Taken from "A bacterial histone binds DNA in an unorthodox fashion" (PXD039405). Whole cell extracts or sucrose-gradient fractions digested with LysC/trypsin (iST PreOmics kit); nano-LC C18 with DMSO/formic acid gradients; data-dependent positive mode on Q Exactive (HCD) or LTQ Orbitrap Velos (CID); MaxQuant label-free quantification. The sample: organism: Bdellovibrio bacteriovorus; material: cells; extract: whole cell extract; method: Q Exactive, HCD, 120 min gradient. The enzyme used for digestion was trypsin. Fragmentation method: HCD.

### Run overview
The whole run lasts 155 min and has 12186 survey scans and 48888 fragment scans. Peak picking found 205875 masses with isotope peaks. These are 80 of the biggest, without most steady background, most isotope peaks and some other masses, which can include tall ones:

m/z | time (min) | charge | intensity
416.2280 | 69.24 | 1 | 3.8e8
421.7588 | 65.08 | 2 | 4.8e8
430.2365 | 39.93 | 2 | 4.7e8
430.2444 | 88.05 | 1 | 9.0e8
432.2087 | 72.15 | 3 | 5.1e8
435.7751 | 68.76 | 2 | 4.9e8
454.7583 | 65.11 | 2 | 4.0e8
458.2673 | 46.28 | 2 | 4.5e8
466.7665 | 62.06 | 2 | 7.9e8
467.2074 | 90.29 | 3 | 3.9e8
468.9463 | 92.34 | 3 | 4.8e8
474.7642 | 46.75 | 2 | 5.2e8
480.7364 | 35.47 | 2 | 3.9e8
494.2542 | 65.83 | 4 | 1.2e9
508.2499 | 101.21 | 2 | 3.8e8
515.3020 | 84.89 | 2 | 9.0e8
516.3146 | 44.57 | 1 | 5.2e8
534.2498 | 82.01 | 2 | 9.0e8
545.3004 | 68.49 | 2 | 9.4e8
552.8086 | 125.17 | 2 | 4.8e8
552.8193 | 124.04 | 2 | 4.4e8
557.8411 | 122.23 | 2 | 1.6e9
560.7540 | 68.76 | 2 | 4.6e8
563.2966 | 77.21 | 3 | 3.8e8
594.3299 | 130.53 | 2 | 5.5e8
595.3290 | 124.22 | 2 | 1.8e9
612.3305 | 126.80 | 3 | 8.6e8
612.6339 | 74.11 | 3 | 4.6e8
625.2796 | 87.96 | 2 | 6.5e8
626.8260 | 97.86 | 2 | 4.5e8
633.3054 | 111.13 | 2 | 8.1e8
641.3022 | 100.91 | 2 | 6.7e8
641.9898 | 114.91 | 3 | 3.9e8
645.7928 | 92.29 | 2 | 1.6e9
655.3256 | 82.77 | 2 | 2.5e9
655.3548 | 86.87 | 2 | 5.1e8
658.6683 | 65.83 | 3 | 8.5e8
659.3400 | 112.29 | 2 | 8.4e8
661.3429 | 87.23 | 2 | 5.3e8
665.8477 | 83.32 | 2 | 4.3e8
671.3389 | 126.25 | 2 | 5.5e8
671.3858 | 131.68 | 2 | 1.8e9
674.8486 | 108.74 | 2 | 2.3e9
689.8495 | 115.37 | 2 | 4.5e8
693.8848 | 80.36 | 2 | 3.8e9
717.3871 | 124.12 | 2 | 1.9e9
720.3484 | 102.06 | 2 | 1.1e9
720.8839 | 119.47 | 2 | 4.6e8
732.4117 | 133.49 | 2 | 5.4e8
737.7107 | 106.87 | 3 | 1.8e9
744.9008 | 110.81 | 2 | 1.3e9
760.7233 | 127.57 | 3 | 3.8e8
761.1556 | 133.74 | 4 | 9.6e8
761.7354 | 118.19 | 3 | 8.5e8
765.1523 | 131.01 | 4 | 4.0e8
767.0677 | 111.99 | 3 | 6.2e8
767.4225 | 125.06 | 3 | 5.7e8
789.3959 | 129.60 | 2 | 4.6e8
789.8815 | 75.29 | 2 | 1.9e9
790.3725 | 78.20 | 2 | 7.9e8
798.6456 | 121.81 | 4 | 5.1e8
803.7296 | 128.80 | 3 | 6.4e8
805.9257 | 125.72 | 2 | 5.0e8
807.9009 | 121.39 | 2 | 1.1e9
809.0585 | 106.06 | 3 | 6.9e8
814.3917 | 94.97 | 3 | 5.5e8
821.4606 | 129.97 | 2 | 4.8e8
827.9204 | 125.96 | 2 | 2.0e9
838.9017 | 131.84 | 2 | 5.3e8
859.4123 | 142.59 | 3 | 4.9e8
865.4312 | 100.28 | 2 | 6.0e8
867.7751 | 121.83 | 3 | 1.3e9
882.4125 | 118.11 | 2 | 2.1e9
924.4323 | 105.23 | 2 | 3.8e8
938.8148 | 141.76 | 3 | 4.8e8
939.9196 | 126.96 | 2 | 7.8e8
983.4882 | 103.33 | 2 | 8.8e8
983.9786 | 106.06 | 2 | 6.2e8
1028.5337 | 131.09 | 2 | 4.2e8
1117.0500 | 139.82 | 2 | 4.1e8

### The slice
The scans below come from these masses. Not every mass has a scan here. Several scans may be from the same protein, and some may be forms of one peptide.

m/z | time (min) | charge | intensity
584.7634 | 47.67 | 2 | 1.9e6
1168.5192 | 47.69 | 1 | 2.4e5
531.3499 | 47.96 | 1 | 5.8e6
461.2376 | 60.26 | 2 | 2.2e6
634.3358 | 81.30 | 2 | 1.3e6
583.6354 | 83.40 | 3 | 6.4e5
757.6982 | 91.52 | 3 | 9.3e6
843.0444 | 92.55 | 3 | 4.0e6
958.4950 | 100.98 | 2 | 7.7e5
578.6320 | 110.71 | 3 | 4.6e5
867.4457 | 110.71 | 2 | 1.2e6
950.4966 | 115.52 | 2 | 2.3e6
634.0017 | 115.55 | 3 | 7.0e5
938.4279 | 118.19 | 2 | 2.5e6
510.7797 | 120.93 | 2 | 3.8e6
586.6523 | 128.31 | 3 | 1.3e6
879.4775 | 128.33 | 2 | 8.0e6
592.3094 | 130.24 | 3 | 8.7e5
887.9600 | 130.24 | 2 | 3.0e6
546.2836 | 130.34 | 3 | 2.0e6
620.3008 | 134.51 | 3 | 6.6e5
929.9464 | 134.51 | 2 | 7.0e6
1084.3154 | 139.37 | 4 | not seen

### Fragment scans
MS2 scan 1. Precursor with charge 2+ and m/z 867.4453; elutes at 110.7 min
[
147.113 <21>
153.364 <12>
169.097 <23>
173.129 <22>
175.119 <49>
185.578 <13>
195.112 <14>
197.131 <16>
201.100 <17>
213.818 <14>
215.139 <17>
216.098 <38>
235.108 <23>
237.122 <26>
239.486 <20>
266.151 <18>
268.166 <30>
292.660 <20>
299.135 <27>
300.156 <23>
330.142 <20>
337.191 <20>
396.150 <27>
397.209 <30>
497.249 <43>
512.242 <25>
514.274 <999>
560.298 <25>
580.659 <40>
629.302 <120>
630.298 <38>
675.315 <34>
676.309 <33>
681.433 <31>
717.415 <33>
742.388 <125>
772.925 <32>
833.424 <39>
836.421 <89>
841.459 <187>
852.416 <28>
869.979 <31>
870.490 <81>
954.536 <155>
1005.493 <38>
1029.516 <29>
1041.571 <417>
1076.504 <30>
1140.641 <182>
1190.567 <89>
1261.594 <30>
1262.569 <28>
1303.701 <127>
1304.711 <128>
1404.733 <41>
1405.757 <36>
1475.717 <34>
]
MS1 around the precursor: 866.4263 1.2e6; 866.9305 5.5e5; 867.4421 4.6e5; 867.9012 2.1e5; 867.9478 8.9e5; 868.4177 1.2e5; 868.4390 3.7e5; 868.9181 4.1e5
Peak identities:
175.119 → y1
514.274 → y4
629.302 → y5
742.388 → y6
841.459 → y7
954.536 → y8
1041.571 → y9
1140.641 → y10
1303.701 → y11
330.142 → b4
497.249 → y4-NH3
675.315 → b7-H2O
216.098 → int SQ
1304.711 → y11 13C
Suggested sequence: GGSQTYVSLVIDPQNR (almost certain)

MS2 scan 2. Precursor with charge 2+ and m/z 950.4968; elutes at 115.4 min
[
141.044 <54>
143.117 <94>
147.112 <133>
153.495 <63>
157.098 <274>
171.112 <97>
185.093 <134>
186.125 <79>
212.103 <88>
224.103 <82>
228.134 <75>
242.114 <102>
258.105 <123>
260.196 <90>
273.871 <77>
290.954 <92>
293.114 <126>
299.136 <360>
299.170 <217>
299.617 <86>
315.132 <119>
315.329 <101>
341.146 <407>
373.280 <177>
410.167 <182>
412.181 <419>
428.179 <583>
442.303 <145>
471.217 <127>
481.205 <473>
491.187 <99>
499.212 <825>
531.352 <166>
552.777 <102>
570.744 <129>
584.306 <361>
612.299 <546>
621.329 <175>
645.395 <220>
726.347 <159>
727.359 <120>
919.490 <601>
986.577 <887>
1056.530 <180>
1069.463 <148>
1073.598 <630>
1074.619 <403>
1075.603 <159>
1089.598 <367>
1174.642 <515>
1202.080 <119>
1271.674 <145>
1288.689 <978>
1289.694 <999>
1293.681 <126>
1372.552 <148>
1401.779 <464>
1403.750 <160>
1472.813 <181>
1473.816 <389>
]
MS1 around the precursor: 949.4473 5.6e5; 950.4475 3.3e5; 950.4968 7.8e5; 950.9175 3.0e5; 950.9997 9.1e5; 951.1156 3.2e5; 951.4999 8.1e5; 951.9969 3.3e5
Peak identities:
147.112 → y1
260.196 → y2
373.280 → y3
531.352 → y5
645.395 → y6
986.577 → y9
1073.598 → y10
1174.642 → y11
1288.689 → y12
1401.779 → y13
1472.813 → y14
185.093 → b2
242.114 → b3
299.136 → b4
428.179 → b5
499.212 → b6
612.299 → b7
726.347 → b8
1271.674 → y12-NH3
224.103 → b3-H2O
410.167 → b5-H2O
481.205 → b6-H2O
157.098 → a2
471.217 → a6
584.306 → a7
212.103 → int PGG
228.134 → int IN
299.170 → int AIN
315.132 → int GGEA
341.146 → int PGGE
412.181 → int PGGEA
1289.694 → y12 13C
Suggested sequence: SPGGEAINTSPMLNSALLK (almost certain)

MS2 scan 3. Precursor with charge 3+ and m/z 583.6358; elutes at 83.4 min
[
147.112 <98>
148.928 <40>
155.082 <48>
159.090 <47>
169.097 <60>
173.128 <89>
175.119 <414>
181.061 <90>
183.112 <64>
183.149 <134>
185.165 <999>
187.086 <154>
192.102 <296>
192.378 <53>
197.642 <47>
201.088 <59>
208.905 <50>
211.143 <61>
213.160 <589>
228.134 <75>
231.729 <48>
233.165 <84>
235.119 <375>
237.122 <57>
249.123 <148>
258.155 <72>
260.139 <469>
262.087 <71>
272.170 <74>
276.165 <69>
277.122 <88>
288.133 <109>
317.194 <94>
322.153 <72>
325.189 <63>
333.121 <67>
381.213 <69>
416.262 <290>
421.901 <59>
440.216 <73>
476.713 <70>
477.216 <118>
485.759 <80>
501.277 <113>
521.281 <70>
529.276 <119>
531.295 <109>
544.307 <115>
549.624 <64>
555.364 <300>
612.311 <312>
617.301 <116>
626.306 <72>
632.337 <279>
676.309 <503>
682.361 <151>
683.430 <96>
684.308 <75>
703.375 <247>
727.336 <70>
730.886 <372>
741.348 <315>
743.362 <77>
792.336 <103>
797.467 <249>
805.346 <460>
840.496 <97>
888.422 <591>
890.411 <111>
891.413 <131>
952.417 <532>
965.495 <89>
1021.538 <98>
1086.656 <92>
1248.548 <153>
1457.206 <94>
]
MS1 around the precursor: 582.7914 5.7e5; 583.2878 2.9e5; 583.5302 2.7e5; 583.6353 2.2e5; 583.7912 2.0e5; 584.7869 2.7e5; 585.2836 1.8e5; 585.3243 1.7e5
Peak identities:
175.119 → y1
555.364 → y5
683.430 → y6
797.467 → y7
1021.538 → y9
682.361 → y12++
730.886 → y13++
288.133 → b2
612.311 → b5
727.336 → b6
617.301 → y11-NH3++
260.139 → a2
325.189 → int PLN
440.216 → int PLND
159.090 → Imm-W
Suggested sequence: TWPLNDSHNQPAIVR picked at isotope +1 (almost certain)

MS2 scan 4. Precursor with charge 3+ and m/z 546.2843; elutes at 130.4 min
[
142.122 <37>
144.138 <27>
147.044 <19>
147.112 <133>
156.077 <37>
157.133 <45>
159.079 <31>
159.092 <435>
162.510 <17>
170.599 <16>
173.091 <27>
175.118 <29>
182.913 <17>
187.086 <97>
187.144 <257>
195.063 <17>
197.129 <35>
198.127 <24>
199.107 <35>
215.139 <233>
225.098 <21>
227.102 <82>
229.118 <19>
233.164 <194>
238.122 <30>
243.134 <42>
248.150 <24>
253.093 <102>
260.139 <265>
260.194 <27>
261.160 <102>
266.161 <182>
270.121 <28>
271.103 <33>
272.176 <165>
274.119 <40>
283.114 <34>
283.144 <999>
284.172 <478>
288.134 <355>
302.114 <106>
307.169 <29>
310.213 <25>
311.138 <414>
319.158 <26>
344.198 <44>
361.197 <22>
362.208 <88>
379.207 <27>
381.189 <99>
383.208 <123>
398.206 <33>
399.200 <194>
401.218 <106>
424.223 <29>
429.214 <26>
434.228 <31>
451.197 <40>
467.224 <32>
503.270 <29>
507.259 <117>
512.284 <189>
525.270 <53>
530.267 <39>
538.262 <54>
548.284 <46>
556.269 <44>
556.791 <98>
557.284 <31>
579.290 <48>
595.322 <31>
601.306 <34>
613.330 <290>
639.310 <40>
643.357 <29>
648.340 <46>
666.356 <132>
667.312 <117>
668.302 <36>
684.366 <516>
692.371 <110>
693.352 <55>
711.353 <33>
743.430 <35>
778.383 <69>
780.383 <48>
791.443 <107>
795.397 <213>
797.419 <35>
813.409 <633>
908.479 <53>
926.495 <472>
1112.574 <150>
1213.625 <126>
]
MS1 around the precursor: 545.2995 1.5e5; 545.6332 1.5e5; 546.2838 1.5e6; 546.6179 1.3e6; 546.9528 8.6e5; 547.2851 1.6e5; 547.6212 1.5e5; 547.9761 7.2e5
Peak identities:
147.112 → y1
284.172 → y2
399.200 → y3
512.284 → y4
613.330 → y5
307.169 → y5++
684.366 → y6
813.409 → y7
926.495 → y8
1112.574 → y9
556.791 → y9++
1213.625 → y10
311.138 → b2
424.223 → b3
525.270 → b4
711.353 → b5
266.161 → y2-H2O
381.189 → y3-H2O
595.322 → y5-H2O
666.356 → y6-H2O
795.397 → y7-H2O
398.206 → y7-H2O++
908.479 → y8-H2O
548.284 → y9-NH3++
507.259 → b4-H2O
283.144 → a2
173.091 → int AT
187.144 → int IT-CO
197.129 → int IT-H2O
215.139 → int IT
225.098 → int DH-CO
229.118 → int LD
233.164 → int FI-CO
243.134 → int LE
253.093 → int DH
260.139 → int TW-CO
261.160 → int FI
270.121 → int TW-H2O
288.134 → int TW
344.198 → int FIT-H2O
362.208 → int FIT
383.208 → int ITW-H2O
401.218 → int ITW
429.214 → int WLE
467.224 → int TLDH
159.092 → Imm-W
Suggested sequence: YFITWLEATLDHK (almost certain)

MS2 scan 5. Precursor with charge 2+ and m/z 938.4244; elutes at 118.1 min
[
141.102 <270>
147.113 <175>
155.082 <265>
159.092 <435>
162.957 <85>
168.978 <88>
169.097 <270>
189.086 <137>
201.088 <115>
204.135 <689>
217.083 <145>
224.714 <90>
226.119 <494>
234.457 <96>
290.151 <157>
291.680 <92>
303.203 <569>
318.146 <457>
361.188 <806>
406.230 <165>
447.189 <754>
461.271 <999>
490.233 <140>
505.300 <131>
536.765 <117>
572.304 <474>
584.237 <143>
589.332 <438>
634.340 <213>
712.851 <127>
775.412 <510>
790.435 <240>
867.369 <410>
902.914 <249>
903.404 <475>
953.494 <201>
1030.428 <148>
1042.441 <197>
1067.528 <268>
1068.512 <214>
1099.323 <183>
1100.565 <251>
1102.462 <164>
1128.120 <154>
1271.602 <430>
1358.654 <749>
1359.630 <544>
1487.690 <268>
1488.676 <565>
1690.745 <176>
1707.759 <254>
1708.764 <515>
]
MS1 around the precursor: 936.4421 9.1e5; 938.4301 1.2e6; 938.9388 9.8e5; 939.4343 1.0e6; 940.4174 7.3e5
Peak identities:
147.113 → y1
204.135 → y2
303.203 → y3
461.271 → y5
589.332 → y6
775.412 → y7
1067.528 → y9
1271.602 → y11
1487.690 → y13
1707.759 → y15
902.914 → y16++
169.097 → b2
226.119 → b3
572.304 → y6-NH3
1690.745 → y15-NH3
141.102 → a2
155.082 → int PG
189.086 → int ES-CO
217.083 → int ES
318.146 → int PGY
447.189 → int PGYE
159.092 → Imm-W
1708.764 → y15 13C
Suggested sequence: APGYESGFEYWQGTVGK (highly likely)

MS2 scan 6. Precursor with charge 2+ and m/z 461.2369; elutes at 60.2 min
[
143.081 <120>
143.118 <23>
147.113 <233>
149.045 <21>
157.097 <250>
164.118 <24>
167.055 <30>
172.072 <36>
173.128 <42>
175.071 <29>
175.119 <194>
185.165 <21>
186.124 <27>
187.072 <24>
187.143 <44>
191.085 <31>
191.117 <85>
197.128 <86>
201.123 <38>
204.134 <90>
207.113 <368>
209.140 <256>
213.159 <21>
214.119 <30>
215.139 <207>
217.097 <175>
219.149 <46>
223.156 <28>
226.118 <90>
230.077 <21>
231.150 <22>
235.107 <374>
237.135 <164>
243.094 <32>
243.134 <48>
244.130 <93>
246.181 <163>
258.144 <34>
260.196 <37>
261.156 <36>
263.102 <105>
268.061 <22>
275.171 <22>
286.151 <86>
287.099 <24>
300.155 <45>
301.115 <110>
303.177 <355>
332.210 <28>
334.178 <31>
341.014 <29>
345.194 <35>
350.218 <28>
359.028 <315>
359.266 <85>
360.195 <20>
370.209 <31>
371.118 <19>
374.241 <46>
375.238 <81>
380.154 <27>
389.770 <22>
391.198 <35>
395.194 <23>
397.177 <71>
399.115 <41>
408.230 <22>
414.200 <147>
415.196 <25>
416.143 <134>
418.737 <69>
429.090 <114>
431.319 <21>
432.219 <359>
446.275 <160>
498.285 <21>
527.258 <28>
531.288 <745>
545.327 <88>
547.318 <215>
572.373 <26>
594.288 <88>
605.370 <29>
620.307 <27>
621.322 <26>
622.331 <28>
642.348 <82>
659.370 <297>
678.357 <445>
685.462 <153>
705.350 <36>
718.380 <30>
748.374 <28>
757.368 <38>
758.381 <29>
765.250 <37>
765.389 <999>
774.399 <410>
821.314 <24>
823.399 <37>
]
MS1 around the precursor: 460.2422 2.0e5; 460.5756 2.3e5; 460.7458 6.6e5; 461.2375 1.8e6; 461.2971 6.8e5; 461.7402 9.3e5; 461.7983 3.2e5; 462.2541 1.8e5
Peak identities:
147.113 → y1
246.181 → y2
359.266 → y3
545.327 → y5
659.370 → y6
774.399 → y7
263.102 → b2
642.348 → y6-NH3
757.368 → y7-NH3
235.107 → a2
Suggested sequence: FDNGELVK (almost certain)

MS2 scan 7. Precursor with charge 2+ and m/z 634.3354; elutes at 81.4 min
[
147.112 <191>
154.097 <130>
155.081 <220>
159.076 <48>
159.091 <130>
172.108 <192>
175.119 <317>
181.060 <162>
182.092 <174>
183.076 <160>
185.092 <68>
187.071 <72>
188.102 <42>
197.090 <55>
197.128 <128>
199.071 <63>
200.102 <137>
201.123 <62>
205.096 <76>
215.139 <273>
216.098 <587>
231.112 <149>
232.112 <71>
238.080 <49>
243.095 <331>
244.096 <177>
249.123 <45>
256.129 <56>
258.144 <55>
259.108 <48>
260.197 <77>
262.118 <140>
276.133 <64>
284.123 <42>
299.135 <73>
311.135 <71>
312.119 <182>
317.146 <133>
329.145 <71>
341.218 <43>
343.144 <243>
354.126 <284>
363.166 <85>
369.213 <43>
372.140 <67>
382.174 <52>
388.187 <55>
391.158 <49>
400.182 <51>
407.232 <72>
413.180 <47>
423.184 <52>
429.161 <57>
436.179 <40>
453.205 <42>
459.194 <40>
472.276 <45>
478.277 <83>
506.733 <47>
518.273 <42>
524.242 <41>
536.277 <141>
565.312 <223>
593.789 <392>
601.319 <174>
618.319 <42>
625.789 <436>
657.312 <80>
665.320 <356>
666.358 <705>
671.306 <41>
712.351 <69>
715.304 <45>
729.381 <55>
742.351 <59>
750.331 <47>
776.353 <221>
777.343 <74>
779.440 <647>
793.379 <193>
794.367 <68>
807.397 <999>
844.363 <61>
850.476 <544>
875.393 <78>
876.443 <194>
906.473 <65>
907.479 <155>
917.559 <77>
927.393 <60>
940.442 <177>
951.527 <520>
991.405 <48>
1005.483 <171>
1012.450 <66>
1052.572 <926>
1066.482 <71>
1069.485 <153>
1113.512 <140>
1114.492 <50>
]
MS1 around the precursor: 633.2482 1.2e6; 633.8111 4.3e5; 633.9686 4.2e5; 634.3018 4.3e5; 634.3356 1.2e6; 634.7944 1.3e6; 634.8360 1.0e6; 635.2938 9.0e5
Peak identities:
175.119 → y1
478.277 → y4
565.312 → y5
666.358 → y6
779.440 → y7
850.476 → y8
951.527 → y9
1052.572 → y10
216.098 → b2
317.146 → b3
518.273 → y10-NH3++
199.071 → b2-NH3
299.135 → b3-H2O
400.182 → b4-H2O
188.102 → a2
Suggested sequence: SQTTALTSGFVR (almost certain)

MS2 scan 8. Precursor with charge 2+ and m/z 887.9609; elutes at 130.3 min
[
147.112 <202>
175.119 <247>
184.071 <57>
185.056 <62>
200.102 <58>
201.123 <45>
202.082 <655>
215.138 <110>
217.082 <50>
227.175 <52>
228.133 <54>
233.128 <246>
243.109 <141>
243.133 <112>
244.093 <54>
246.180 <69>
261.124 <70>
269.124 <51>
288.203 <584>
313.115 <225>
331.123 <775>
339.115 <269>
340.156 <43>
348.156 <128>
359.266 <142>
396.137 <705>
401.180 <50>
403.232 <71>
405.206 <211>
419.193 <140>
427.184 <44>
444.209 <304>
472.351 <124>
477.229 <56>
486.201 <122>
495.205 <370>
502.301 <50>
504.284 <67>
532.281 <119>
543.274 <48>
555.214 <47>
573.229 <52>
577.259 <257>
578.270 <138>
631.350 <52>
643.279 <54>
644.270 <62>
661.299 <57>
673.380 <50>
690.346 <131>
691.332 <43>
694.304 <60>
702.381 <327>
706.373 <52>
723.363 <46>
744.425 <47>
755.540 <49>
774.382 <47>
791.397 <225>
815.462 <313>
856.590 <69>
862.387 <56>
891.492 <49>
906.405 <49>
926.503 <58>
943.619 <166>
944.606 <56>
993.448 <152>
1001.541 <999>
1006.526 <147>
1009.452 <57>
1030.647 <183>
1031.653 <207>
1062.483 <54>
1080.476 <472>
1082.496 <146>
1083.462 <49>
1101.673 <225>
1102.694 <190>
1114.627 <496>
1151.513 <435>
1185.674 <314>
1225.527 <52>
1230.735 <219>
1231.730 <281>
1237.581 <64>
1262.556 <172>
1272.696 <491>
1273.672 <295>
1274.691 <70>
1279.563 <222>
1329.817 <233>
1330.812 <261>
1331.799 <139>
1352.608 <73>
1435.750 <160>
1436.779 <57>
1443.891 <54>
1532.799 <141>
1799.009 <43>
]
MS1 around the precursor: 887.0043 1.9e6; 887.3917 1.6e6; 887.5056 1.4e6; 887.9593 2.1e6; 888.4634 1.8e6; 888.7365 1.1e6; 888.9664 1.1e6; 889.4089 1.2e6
Peak identities:
175.119 → y1
288.203 → y2
403.232 → y3
502.301 → y4
631.350 → y5
702.381 → y6
815.462 → y7
1001.541 → y8
1114.627 → y9
1185.674 → y10
1272.696 → y11
1435.750 → y12
1532.799 → y13
243.109 → b3
340.156 → b4
661.299 → b7
774.382 → b8
486.201 → b5-NH3
573.229 → b6-NH3
643.279 → b7-H2O
644.270 → b7-NH3
269.124 → int GNP
348.156 → int PYS
419.193 → int PYSA
532.281 → int PYSAI
Suggested sequence: AGNPYSAIWIAEVDIR (almost certain)
Probable second peptide in the scan: NSEIVEASSTGLLLLVK (2+, m/z 887.01): y1 147.112, b2 202.082, y2 246.180, b3 331.123, y3 359.266, b4 444.209, y4 472.351, b5 543.274, y7 755.540, y8 856.590, y9 943.619, y10 1030.647, y12 1230.735

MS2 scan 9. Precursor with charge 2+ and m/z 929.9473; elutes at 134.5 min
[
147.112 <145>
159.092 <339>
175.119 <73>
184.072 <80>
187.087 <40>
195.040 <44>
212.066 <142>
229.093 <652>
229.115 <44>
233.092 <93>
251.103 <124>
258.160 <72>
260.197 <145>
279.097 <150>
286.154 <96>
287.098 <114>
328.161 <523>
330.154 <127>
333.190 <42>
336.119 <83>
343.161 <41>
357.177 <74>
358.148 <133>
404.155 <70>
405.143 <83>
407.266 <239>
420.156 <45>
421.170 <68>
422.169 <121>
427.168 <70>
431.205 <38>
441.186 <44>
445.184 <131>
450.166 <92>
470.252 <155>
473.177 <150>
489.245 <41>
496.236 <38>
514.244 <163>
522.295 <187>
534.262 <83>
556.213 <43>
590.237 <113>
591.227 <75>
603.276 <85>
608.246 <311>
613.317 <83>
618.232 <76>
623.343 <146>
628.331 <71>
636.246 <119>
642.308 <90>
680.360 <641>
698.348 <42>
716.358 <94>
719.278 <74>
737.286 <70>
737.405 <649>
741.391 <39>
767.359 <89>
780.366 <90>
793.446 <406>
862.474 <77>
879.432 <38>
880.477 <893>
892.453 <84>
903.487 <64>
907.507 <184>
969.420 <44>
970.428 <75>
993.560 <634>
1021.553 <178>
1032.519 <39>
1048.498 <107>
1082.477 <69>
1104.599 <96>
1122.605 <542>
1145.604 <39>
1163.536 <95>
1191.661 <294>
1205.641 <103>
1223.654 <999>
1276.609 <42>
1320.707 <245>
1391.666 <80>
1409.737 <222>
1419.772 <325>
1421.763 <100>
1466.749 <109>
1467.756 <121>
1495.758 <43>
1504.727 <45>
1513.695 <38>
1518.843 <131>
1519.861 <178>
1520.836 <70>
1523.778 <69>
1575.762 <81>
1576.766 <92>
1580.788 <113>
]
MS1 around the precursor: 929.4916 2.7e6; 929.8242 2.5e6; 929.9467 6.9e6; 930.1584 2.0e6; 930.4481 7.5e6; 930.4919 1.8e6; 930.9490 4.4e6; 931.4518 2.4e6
Peak identities:
147.112 → y1
260.197 → y2
407.266 → y3
522.295 → y4
623.343 → y5
680.360 → y6
793.446 → y7
880.477 → y8
993.560 → y9
1122.605 → y10
1223.654 → y11
1409.737 → y12
1466.749 → y13
1523.778 → y14
1580.788 → y15
279.097 → b2
336.119 → b3
450.166 → b5
636.246 → b6
737.286 → b7
862.474 → y8-H2O
1104.599 → y10-H2O
1205.641 → y11-H2O
618.232 → b6-H2O
719.278 → b7-H2O
251.103 → a2
422.169 → a5
608.246 → a6
287.098 → int DGGG
421.170 → int GTDF
159.092 → Imm-W
1467.756 → y13 13C
Suggested sequence: YDGGGWTELSLGTDFLK (almost certain)
Probable second peptide in the scan: NNVWVLGEDAGLVVEGLNGLPGIHSAR (3+, m/z 929.49): y1 175.119, b2 229.093, b3 328.161, y3 333.190, b4 514.244, y7 737.405, y9 907.507, y10 1021.553, y12 1191.661, y13 1320.707, y14 1419.772, y15 1518.843

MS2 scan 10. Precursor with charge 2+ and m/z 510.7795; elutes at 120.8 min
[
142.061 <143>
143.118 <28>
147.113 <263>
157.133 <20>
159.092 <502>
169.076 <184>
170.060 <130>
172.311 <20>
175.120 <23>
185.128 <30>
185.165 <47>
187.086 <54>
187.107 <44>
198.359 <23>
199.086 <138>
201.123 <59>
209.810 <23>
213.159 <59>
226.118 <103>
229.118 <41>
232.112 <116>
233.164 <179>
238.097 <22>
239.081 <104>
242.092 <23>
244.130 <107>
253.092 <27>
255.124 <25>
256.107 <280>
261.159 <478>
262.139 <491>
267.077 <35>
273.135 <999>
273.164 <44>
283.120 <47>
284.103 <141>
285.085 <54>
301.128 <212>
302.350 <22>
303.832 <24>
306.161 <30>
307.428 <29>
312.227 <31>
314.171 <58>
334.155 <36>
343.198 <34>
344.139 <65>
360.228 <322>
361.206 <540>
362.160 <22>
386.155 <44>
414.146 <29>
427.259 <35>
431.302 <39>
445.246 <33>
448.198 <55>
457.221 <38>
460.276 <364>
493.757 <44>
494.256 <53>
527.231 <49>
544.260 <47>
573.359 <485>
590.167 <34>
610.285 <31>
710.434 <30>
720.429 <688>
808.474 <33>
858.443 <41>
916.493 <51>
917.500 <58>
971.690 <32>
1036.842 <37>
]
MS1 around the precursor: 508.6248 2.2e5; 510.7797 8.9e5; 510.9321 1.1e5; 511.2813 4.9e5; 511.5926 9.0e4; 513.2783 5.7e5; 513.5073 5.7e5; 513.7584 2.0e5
Peak identities:
147.113 → y1
262.139 → y2
361.206 → y3
460.276 → y4
573.359 → y5
720.429 → y6
301.128 → b2
448.198 → b3
244.130 → y2-H2O
343.198 → y3-H2O
445.246 → y7-NH3++
283.120 → b2-H2O
284.103 → b2-NH3
544.260 → b4-NH3
273.135 → a2
185.165 → int LV-CO
213.159 → int LV
233.164 → int FL-CO
261.159 → int FL
306.161 → int WF-CO
312.227 → int LVV
314.171 → int VVD
334.155 → int WF
360.228 → int FLV
159.092 → Imm-W
Suggested sequence: NWFLVVDK (almost certain)

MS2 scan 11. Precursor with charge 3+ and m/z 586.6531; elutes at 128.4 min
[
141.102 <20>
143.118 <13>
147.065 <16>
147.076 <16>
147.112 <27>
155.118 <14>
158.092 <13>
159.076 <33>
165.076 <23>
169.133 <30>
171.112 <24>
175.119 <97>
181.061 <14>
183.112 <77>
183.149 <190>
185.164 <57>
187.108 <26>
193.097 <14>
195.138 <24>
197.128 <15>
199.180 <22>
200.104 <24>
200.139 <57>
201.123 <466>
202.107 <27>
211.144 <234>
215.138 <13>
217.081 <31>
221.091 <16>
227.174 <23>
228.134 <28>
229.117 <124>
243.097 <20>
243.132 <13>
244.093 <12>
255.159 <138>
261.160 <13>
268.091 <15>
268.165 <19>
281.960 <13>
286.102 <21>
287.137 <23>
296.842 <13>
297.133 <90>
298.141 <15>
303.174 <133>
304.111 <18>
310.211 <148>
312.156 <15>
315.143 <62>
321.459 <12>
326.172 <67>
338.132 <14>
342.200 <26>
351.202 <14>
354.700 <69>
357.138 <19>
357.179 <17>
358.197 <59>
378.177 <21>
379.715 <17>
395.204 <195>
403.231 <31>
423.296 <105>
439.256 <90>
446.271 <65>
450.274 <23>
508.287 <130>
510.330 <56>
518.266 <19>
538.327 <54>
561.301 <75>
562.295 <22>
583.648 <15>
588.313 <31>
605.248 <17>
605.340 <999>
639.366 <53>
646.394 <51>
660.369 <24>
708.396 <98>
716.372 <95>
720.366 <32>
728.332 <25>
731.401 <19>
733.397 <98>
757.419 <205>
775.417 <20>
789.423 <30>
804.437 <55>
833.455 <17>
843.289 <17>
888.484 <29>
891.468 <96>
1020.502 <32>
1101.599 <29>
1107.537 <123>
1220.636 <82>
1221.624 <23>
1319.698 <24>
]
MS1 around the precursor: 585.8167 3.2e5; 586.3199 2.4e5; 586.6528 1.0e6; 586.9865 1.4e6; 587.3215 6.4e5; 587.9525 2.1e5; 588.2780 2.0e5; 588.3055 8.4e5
Peak identities:
175.119 → y1
395.204 → y3
508.287 → y4
605.340 → y5
303.174 → y5++
733.397 → y6
804.437 → y7
891.468 → y8
1020.502 → y9
1107.537 → y10
1220.636 → y11
1319.698 → y12
229.117 → b2
326.172 → b3
439.256 → b4
538.327 → b5
158.092 → y1-NH3
378.177 → y3-NH3
588.313 → y5-NH3
716.372 → y6-NH3
201.123 → a2
510.330 → a5
143.118 → int IG-CO
159.076 → int SA
171.112 → int IG
183.149 → int LP-CO
193.097 → int GY-CO
200.104 → int AQ
211.144 → int LP
217.081 → int SE
221.091 → int GY
268.165 → int PIG
287.137 → int SAQ
310.211 → int PLV
423.296 → int LPLV
Suggested sequence: DLPLVLSESAQPIGYR (almost certain)

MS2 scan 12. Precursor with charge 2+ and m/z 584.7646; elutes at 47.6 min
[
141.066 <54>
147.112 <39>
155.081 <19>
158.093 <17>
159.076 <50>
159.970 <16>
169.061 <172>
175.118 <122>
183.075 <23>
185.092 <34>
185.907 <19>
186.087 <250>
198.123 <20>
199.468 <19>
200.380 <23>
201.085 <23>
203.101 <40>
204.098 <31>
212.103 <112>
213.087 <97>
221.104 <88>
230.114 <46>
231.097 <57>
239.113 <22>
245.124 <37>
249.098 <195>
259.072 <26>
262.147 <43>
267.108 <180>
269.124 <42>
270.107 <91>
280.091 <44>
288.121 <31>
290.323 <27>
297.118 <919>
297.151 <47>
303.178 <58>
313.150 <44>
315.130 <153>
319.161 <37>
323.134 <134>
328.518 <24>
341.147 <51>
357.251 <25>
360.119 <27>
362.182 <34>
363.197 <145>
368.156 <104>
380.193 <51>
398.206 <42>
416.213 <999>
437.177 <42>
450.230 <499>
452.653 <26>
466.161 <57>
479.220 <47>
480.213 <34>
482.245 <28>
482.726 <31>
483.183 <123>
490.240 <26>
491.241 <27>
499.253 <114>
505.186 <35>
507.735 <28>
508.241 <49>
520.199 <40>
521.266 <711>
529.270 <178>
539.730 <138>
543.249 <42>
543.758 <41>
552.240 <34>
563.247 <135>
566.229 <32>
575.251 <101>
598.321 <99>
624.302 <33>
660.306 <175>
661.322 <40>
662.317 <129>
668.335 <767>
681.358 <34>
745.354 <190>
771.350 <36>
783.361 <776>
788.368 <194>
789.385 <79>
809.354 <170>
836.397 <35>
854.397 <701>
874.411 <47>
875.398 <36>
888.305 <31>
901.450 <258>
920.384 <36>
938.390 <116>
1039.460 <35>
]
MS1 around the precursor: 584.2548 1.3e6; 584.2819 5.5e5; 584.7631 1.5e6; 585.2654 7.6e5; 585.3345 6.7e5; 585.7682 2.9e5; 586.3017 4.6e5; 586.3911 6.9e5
Peak identities:
175.118 → y1
262.147 → y2
363.197 → y3
450.230 → y4
521.266 → y5
668.335 → y6
783.361 → y7
854.397 → y8
315.130 → b3
158.093 → y1-NH3
245.124 → y2-NH3
482.726 → y9-H2O++
169.061 → b2-H2O
297.118 → b3-H2O
368.156 → b4-H2O
483.183 → b5-H2O
159.076 → a2
186.087 → int GQ
Suggested sequence: EGQADFASTSR (almost certain)

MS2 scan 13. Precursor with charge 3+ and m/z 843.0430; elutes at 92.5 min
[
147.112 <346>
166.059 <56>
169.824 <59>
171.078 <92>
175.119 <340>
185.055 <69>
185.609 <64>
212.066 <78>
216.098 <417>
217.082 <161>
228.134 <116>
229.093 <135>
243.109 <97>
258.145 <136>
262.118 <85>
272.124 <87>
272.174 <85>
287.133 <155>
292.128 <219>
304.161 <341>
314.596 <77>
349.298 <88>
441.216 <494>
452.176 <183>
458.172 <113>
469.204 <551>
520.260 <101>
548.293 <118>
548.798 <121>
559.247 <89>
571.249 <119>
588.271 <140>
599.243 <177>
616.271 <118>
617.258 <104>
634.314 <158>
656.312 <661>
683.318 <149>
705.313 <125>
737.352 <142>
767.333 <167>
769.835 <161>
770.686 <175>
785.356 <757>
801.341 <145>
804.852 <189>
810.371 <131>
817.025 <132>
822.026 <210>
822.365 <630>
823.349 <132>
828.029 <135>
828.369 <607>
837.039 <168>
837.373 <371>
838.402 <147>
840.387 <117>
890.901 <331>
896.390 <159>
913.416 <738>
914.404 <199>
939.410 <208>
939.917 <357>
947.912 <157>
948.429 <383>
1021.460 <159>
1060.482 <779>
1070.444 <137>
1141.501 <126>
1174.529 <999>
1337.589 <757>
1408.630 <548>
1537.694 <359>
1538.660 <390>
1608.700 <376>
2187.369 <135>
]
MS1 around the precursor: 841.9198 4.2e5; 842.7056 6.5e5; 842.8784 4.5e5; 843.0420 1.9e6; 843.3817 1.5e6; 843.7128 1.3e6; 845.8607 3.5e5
Peak identities:
175.119 → y1
304.161 → y2
441.216 → y3
656.312 → y5
785.356 → y6
913.416 → y7
1060.482 → y8
1174.529 → y9
1337.589 → y10
1408.630 → y11
1537.694 → y12
1608.700 → y13
804.852 → y13++
840.387 → y14++
890.901 → y15++
947.912 → y16++
1021.460 → y17++
258.145 → b3
287.133 → y2-NH3
767.333 → y6-H2O
896.390 → y7-NH3
939.410 → y16-NH3++
469.204 → b5-NH3
616.271 → b6-NH3
837.039 → precursor-H2O+++
837.373 → precursor-NH3+++
216.098 → int NT
217.082 → int ES
228.134 → int LN
229.093 → int NN
262.118 → int NF
272.124 → int AAE
939.917 → y16-NH3++ 13C
Suggested sequence: SGLNNFNTAAEAYNFQESQHER (almost certain)

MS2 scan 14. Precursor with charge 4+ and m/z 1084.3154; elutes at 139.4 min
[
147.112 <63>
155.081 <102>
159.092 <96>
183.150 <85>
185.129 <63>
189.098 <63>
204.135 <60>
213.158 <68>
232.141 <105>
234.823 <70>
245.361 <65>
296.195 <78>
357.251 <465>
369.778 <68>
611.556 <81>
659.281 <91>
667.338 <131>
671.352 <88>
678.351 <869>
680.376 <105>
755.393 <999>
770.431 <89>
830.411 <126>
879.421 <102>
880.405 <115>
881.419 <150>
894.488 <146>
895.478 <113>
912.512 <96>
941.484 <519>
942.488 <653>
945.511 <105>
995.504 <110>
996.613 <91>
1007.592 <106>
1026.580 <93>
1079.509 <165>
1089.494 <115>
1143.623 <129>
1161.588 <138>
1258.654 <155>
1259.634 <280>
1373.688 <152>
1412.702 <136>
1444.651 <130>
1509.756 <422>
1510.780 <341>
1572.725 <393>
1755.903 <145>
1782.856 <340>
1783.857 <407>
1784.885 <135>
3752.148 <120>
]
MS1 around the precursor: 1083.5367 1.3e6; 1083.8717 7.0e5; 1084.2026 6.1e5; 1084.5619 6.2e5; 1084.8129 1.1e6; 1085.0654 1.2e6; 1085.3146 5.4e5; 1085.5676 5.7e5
Peak identities:
147.112 → y1
204.135 → y2
667.338 → y6
830.411 → y7
1161.588 → y10
1258.654 → y11
678.351 → y12++
1412.702 → y13
1509.756 → y14
755.393 → y14++
185.129 → b2
912.512 → b9-H2O
159.092 → Imm-W
Suggested sequence: ALSLLTETTLPEWYDLERPASVEPLPGPPAFLYYQATGK (highly likely)

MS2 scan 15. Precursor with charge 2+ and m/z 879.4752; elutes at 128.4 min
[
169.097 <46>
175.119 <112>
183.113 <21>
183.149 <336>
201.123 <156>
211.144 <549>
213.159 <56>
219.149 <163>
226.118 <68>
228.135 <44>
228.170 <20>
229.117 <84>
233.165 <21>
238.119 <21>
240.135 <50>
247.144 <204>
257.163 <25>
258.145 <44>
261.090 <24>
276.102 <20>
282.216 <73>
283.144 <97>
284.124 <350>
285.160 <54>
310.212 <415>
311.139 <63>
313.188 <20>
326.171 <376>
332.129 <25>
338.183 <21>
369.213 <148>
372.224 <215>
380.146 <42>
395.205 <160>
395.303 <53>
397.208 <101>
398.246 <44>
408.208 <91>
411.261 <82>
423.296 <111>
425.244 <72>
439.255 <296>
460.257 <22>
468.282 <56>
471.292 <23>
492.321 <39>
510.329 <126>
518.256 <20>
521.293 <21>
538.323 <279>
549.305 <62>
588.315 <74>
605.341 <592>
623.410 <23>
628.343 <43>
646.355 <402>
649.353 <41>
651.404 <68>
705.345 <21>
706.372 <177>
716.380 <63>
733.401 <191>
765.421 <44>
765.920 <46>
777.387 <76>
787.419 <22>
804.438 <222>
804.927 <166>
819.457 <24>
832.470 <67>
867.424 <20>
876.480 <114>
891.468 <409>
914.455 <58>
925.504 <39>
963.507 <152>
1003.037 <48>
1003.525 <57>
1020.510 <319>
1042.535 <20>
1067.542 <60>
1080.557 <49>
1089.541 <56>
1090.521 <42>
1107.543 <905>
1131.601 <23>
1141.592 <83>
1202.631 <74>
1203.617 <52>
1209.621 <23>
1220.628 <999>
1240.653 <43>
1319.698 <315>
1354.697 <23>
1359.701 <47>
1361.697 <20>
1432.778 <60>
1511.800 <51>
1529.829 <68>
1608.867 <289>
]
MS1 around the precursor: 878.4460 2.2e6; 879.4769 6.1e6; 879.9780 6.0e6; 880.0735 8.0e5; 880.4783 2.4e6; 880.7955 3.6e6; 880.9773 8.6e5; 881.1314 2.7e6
Same neutral mass as scan 11, in a different charge state and at about the same time. Shared peaks include scan 11's y5, y6, y7, y8, y9, y10, y11 and y12.
Peak identities:
175.119 → y1
338.183 → y2
395.205 → y3
605.341 → y5
733.401 → y6
804.438 → y7
891.468 → y8
1020.510 → y9
1107.543 → y10
1220.628 → y11
1319.698 → y12
1432.778 → y13
1529.829 → y14
765.421 → y14++
229.117 → b2
326.171 → b3
439.255 → b4
538.323 → b5
651.404 → b6
588.315 → y5-NH3
716.380 → y6-NH3
1089.541 → y10-H2O
1090.521 → y10-NH3
201.123 → a2
411.261 → a4
510.329 → a5
623.410 → a6
183.149 → int LP-CO
211.144 → int LP
213.159 → int LV
226.118 → int QP
310.212 → int PLV
423.296 → int LPLV
765.920 → y14++ 13C
Suggested sequence: DLPLVLSESAQPIGYR (almost certain)
Probable second peptide in the scan: VFLSGMPADIPGTLVVQHMPPGFTK (3+, m/z 880.46): b2 247.144, y5 549.305, y6 646.355, y8 914.455, y11 1240.653, y14 1511.800, y15 1608.867

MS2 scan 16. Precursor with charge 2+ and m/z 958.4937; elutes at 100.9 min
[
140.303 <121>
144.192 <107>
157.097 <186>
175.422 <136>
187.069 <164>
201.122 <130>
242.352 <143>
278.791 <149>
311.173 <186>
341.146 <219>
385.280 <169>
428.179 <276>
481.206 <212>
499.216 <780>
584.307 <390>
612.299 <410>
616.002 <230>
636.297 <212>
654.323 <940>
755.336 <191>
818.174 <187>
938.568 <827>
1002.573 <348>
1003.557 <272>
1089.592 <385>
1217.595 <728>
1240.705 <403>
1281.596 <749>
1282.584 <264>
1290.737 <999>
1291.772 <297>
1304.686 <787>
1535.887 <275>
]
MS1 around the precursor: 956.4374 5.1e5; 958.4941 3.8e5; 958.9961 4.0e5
Compared with scan 2, this peptide measures about 15.99 Da heavier. The peaks in common include scan 2's b5, b6 and b7. Shifted by that mass: that scan's y9 to 1002.573, y10 to 1089.592, y12 to 1304.686.
Peak identities:
1002.573 → y9
1089.592 → y10
1304.686 → y12
428.179 → b5
499.216 → b6
612.299 → b7
938.568 → y9-CH4SO
481.206 → b6-H2O
157.097 → a2
584.307 → a7
341.146 → int PGGE
Suggested sequence: SPGGEAINTSPM(ox)LNSALLK (highly likely)

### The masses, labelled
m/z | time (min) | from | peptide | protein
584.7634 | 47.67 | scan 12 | EGQADFASTSR | Uncharacterized protein (Q6MK76)
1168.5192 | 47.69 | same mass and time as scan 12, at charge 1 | EGQADFASTSR | Uncharacterized protein (Q6MK76)
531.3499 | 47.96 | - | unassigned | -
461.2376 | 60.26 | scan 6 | FDNGELVK | Uncharacterized protein (Q6MK76)
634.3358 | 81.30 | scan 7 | SQTTALTSGFVR | Uncharacterized protein (Q6MK76)
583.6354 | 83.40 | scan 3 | TWPLNDSHNQPAIVR picked at isotope +1 | Uncharacterized protein (Q6MK76)
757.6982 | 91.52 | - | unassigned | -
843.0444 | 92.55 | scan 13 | SGLNNFNTAAEAYNFQESQHER | Uncharacterized protein (Q6MK76)
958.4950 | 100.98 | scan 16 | SPGGEAINTSPM(ox)LNSALLK | Uncharacterized protein (Q6MK76)
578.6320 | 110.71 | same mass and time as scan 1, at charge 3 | GGSQTYVSLVIDPQNR | Uncharacterized protein (Q6MK76)
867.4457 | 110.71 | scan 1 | GGSQTYVSLVIDPQNR | Uncharacterized protein (Q6MK76)
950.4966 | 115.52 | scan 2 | SPGGEAINTSPMLNSALLK | Uncharacterized protein (Q6MK76)
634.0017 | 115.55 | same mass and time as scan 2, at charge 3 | SPGGEAINTSPMLNSALLK | Uncharacterized protein (Q6MK76)
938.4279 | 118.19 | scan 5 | APGYESGFEYWQGTVGK | Uncharacterized protein (Q6MK76)
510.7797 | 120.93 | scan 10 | NWFLVVDK | Uncharacterized protein (Q6MK76)
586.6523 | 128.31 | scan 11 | DLPLVLSESAQPIGYR | Uncharacterized protein (Q6MK76)
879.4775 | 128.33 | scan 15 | DLPLVLSESAQPIGYR | Uncharacterized protein (Q6MK76)
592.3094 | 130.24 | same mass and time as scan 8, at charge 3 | AGNPYSAIWIAEVDIR | Uncharacterized protein (Q6MK76)
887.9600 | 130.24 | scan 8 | AGNPYSAIWIAEVDIR | Uncharacterized protein (Q6MK76)
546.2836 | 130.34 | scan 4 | YFITWLEATLDHK | Uncharacterized protein (Q6MK76)
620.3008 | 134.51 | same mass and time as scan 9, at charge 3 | YDGGGWTELSLGTDFLK | Uncharacterized protein (Q6MK76)
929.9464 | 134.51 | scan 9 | YDGGGWTELSLGTDFLK | Uncharacterized protein (Q6MK76)
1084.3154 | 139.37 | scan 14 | ALSLLTETTLPEWYDLERPASVEPLPGPPAFLYYQATGK | Uncharacterized protein (Q6MK76)

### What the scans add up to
- Scans 1, 2, 3, 4, 5, 6, 7, 8, 9, 10, 11, 12, 13, 14, 15 and 16: 14 peptides of Uncharacterized protein (Bd2534, Q6MK76). These scans cover residues 22-32, 45-66, 96-124, 186-241, 249-272, 286-298, 315-330, 342-356, 411-426, 511-529 and 536-543 of its 546 residues.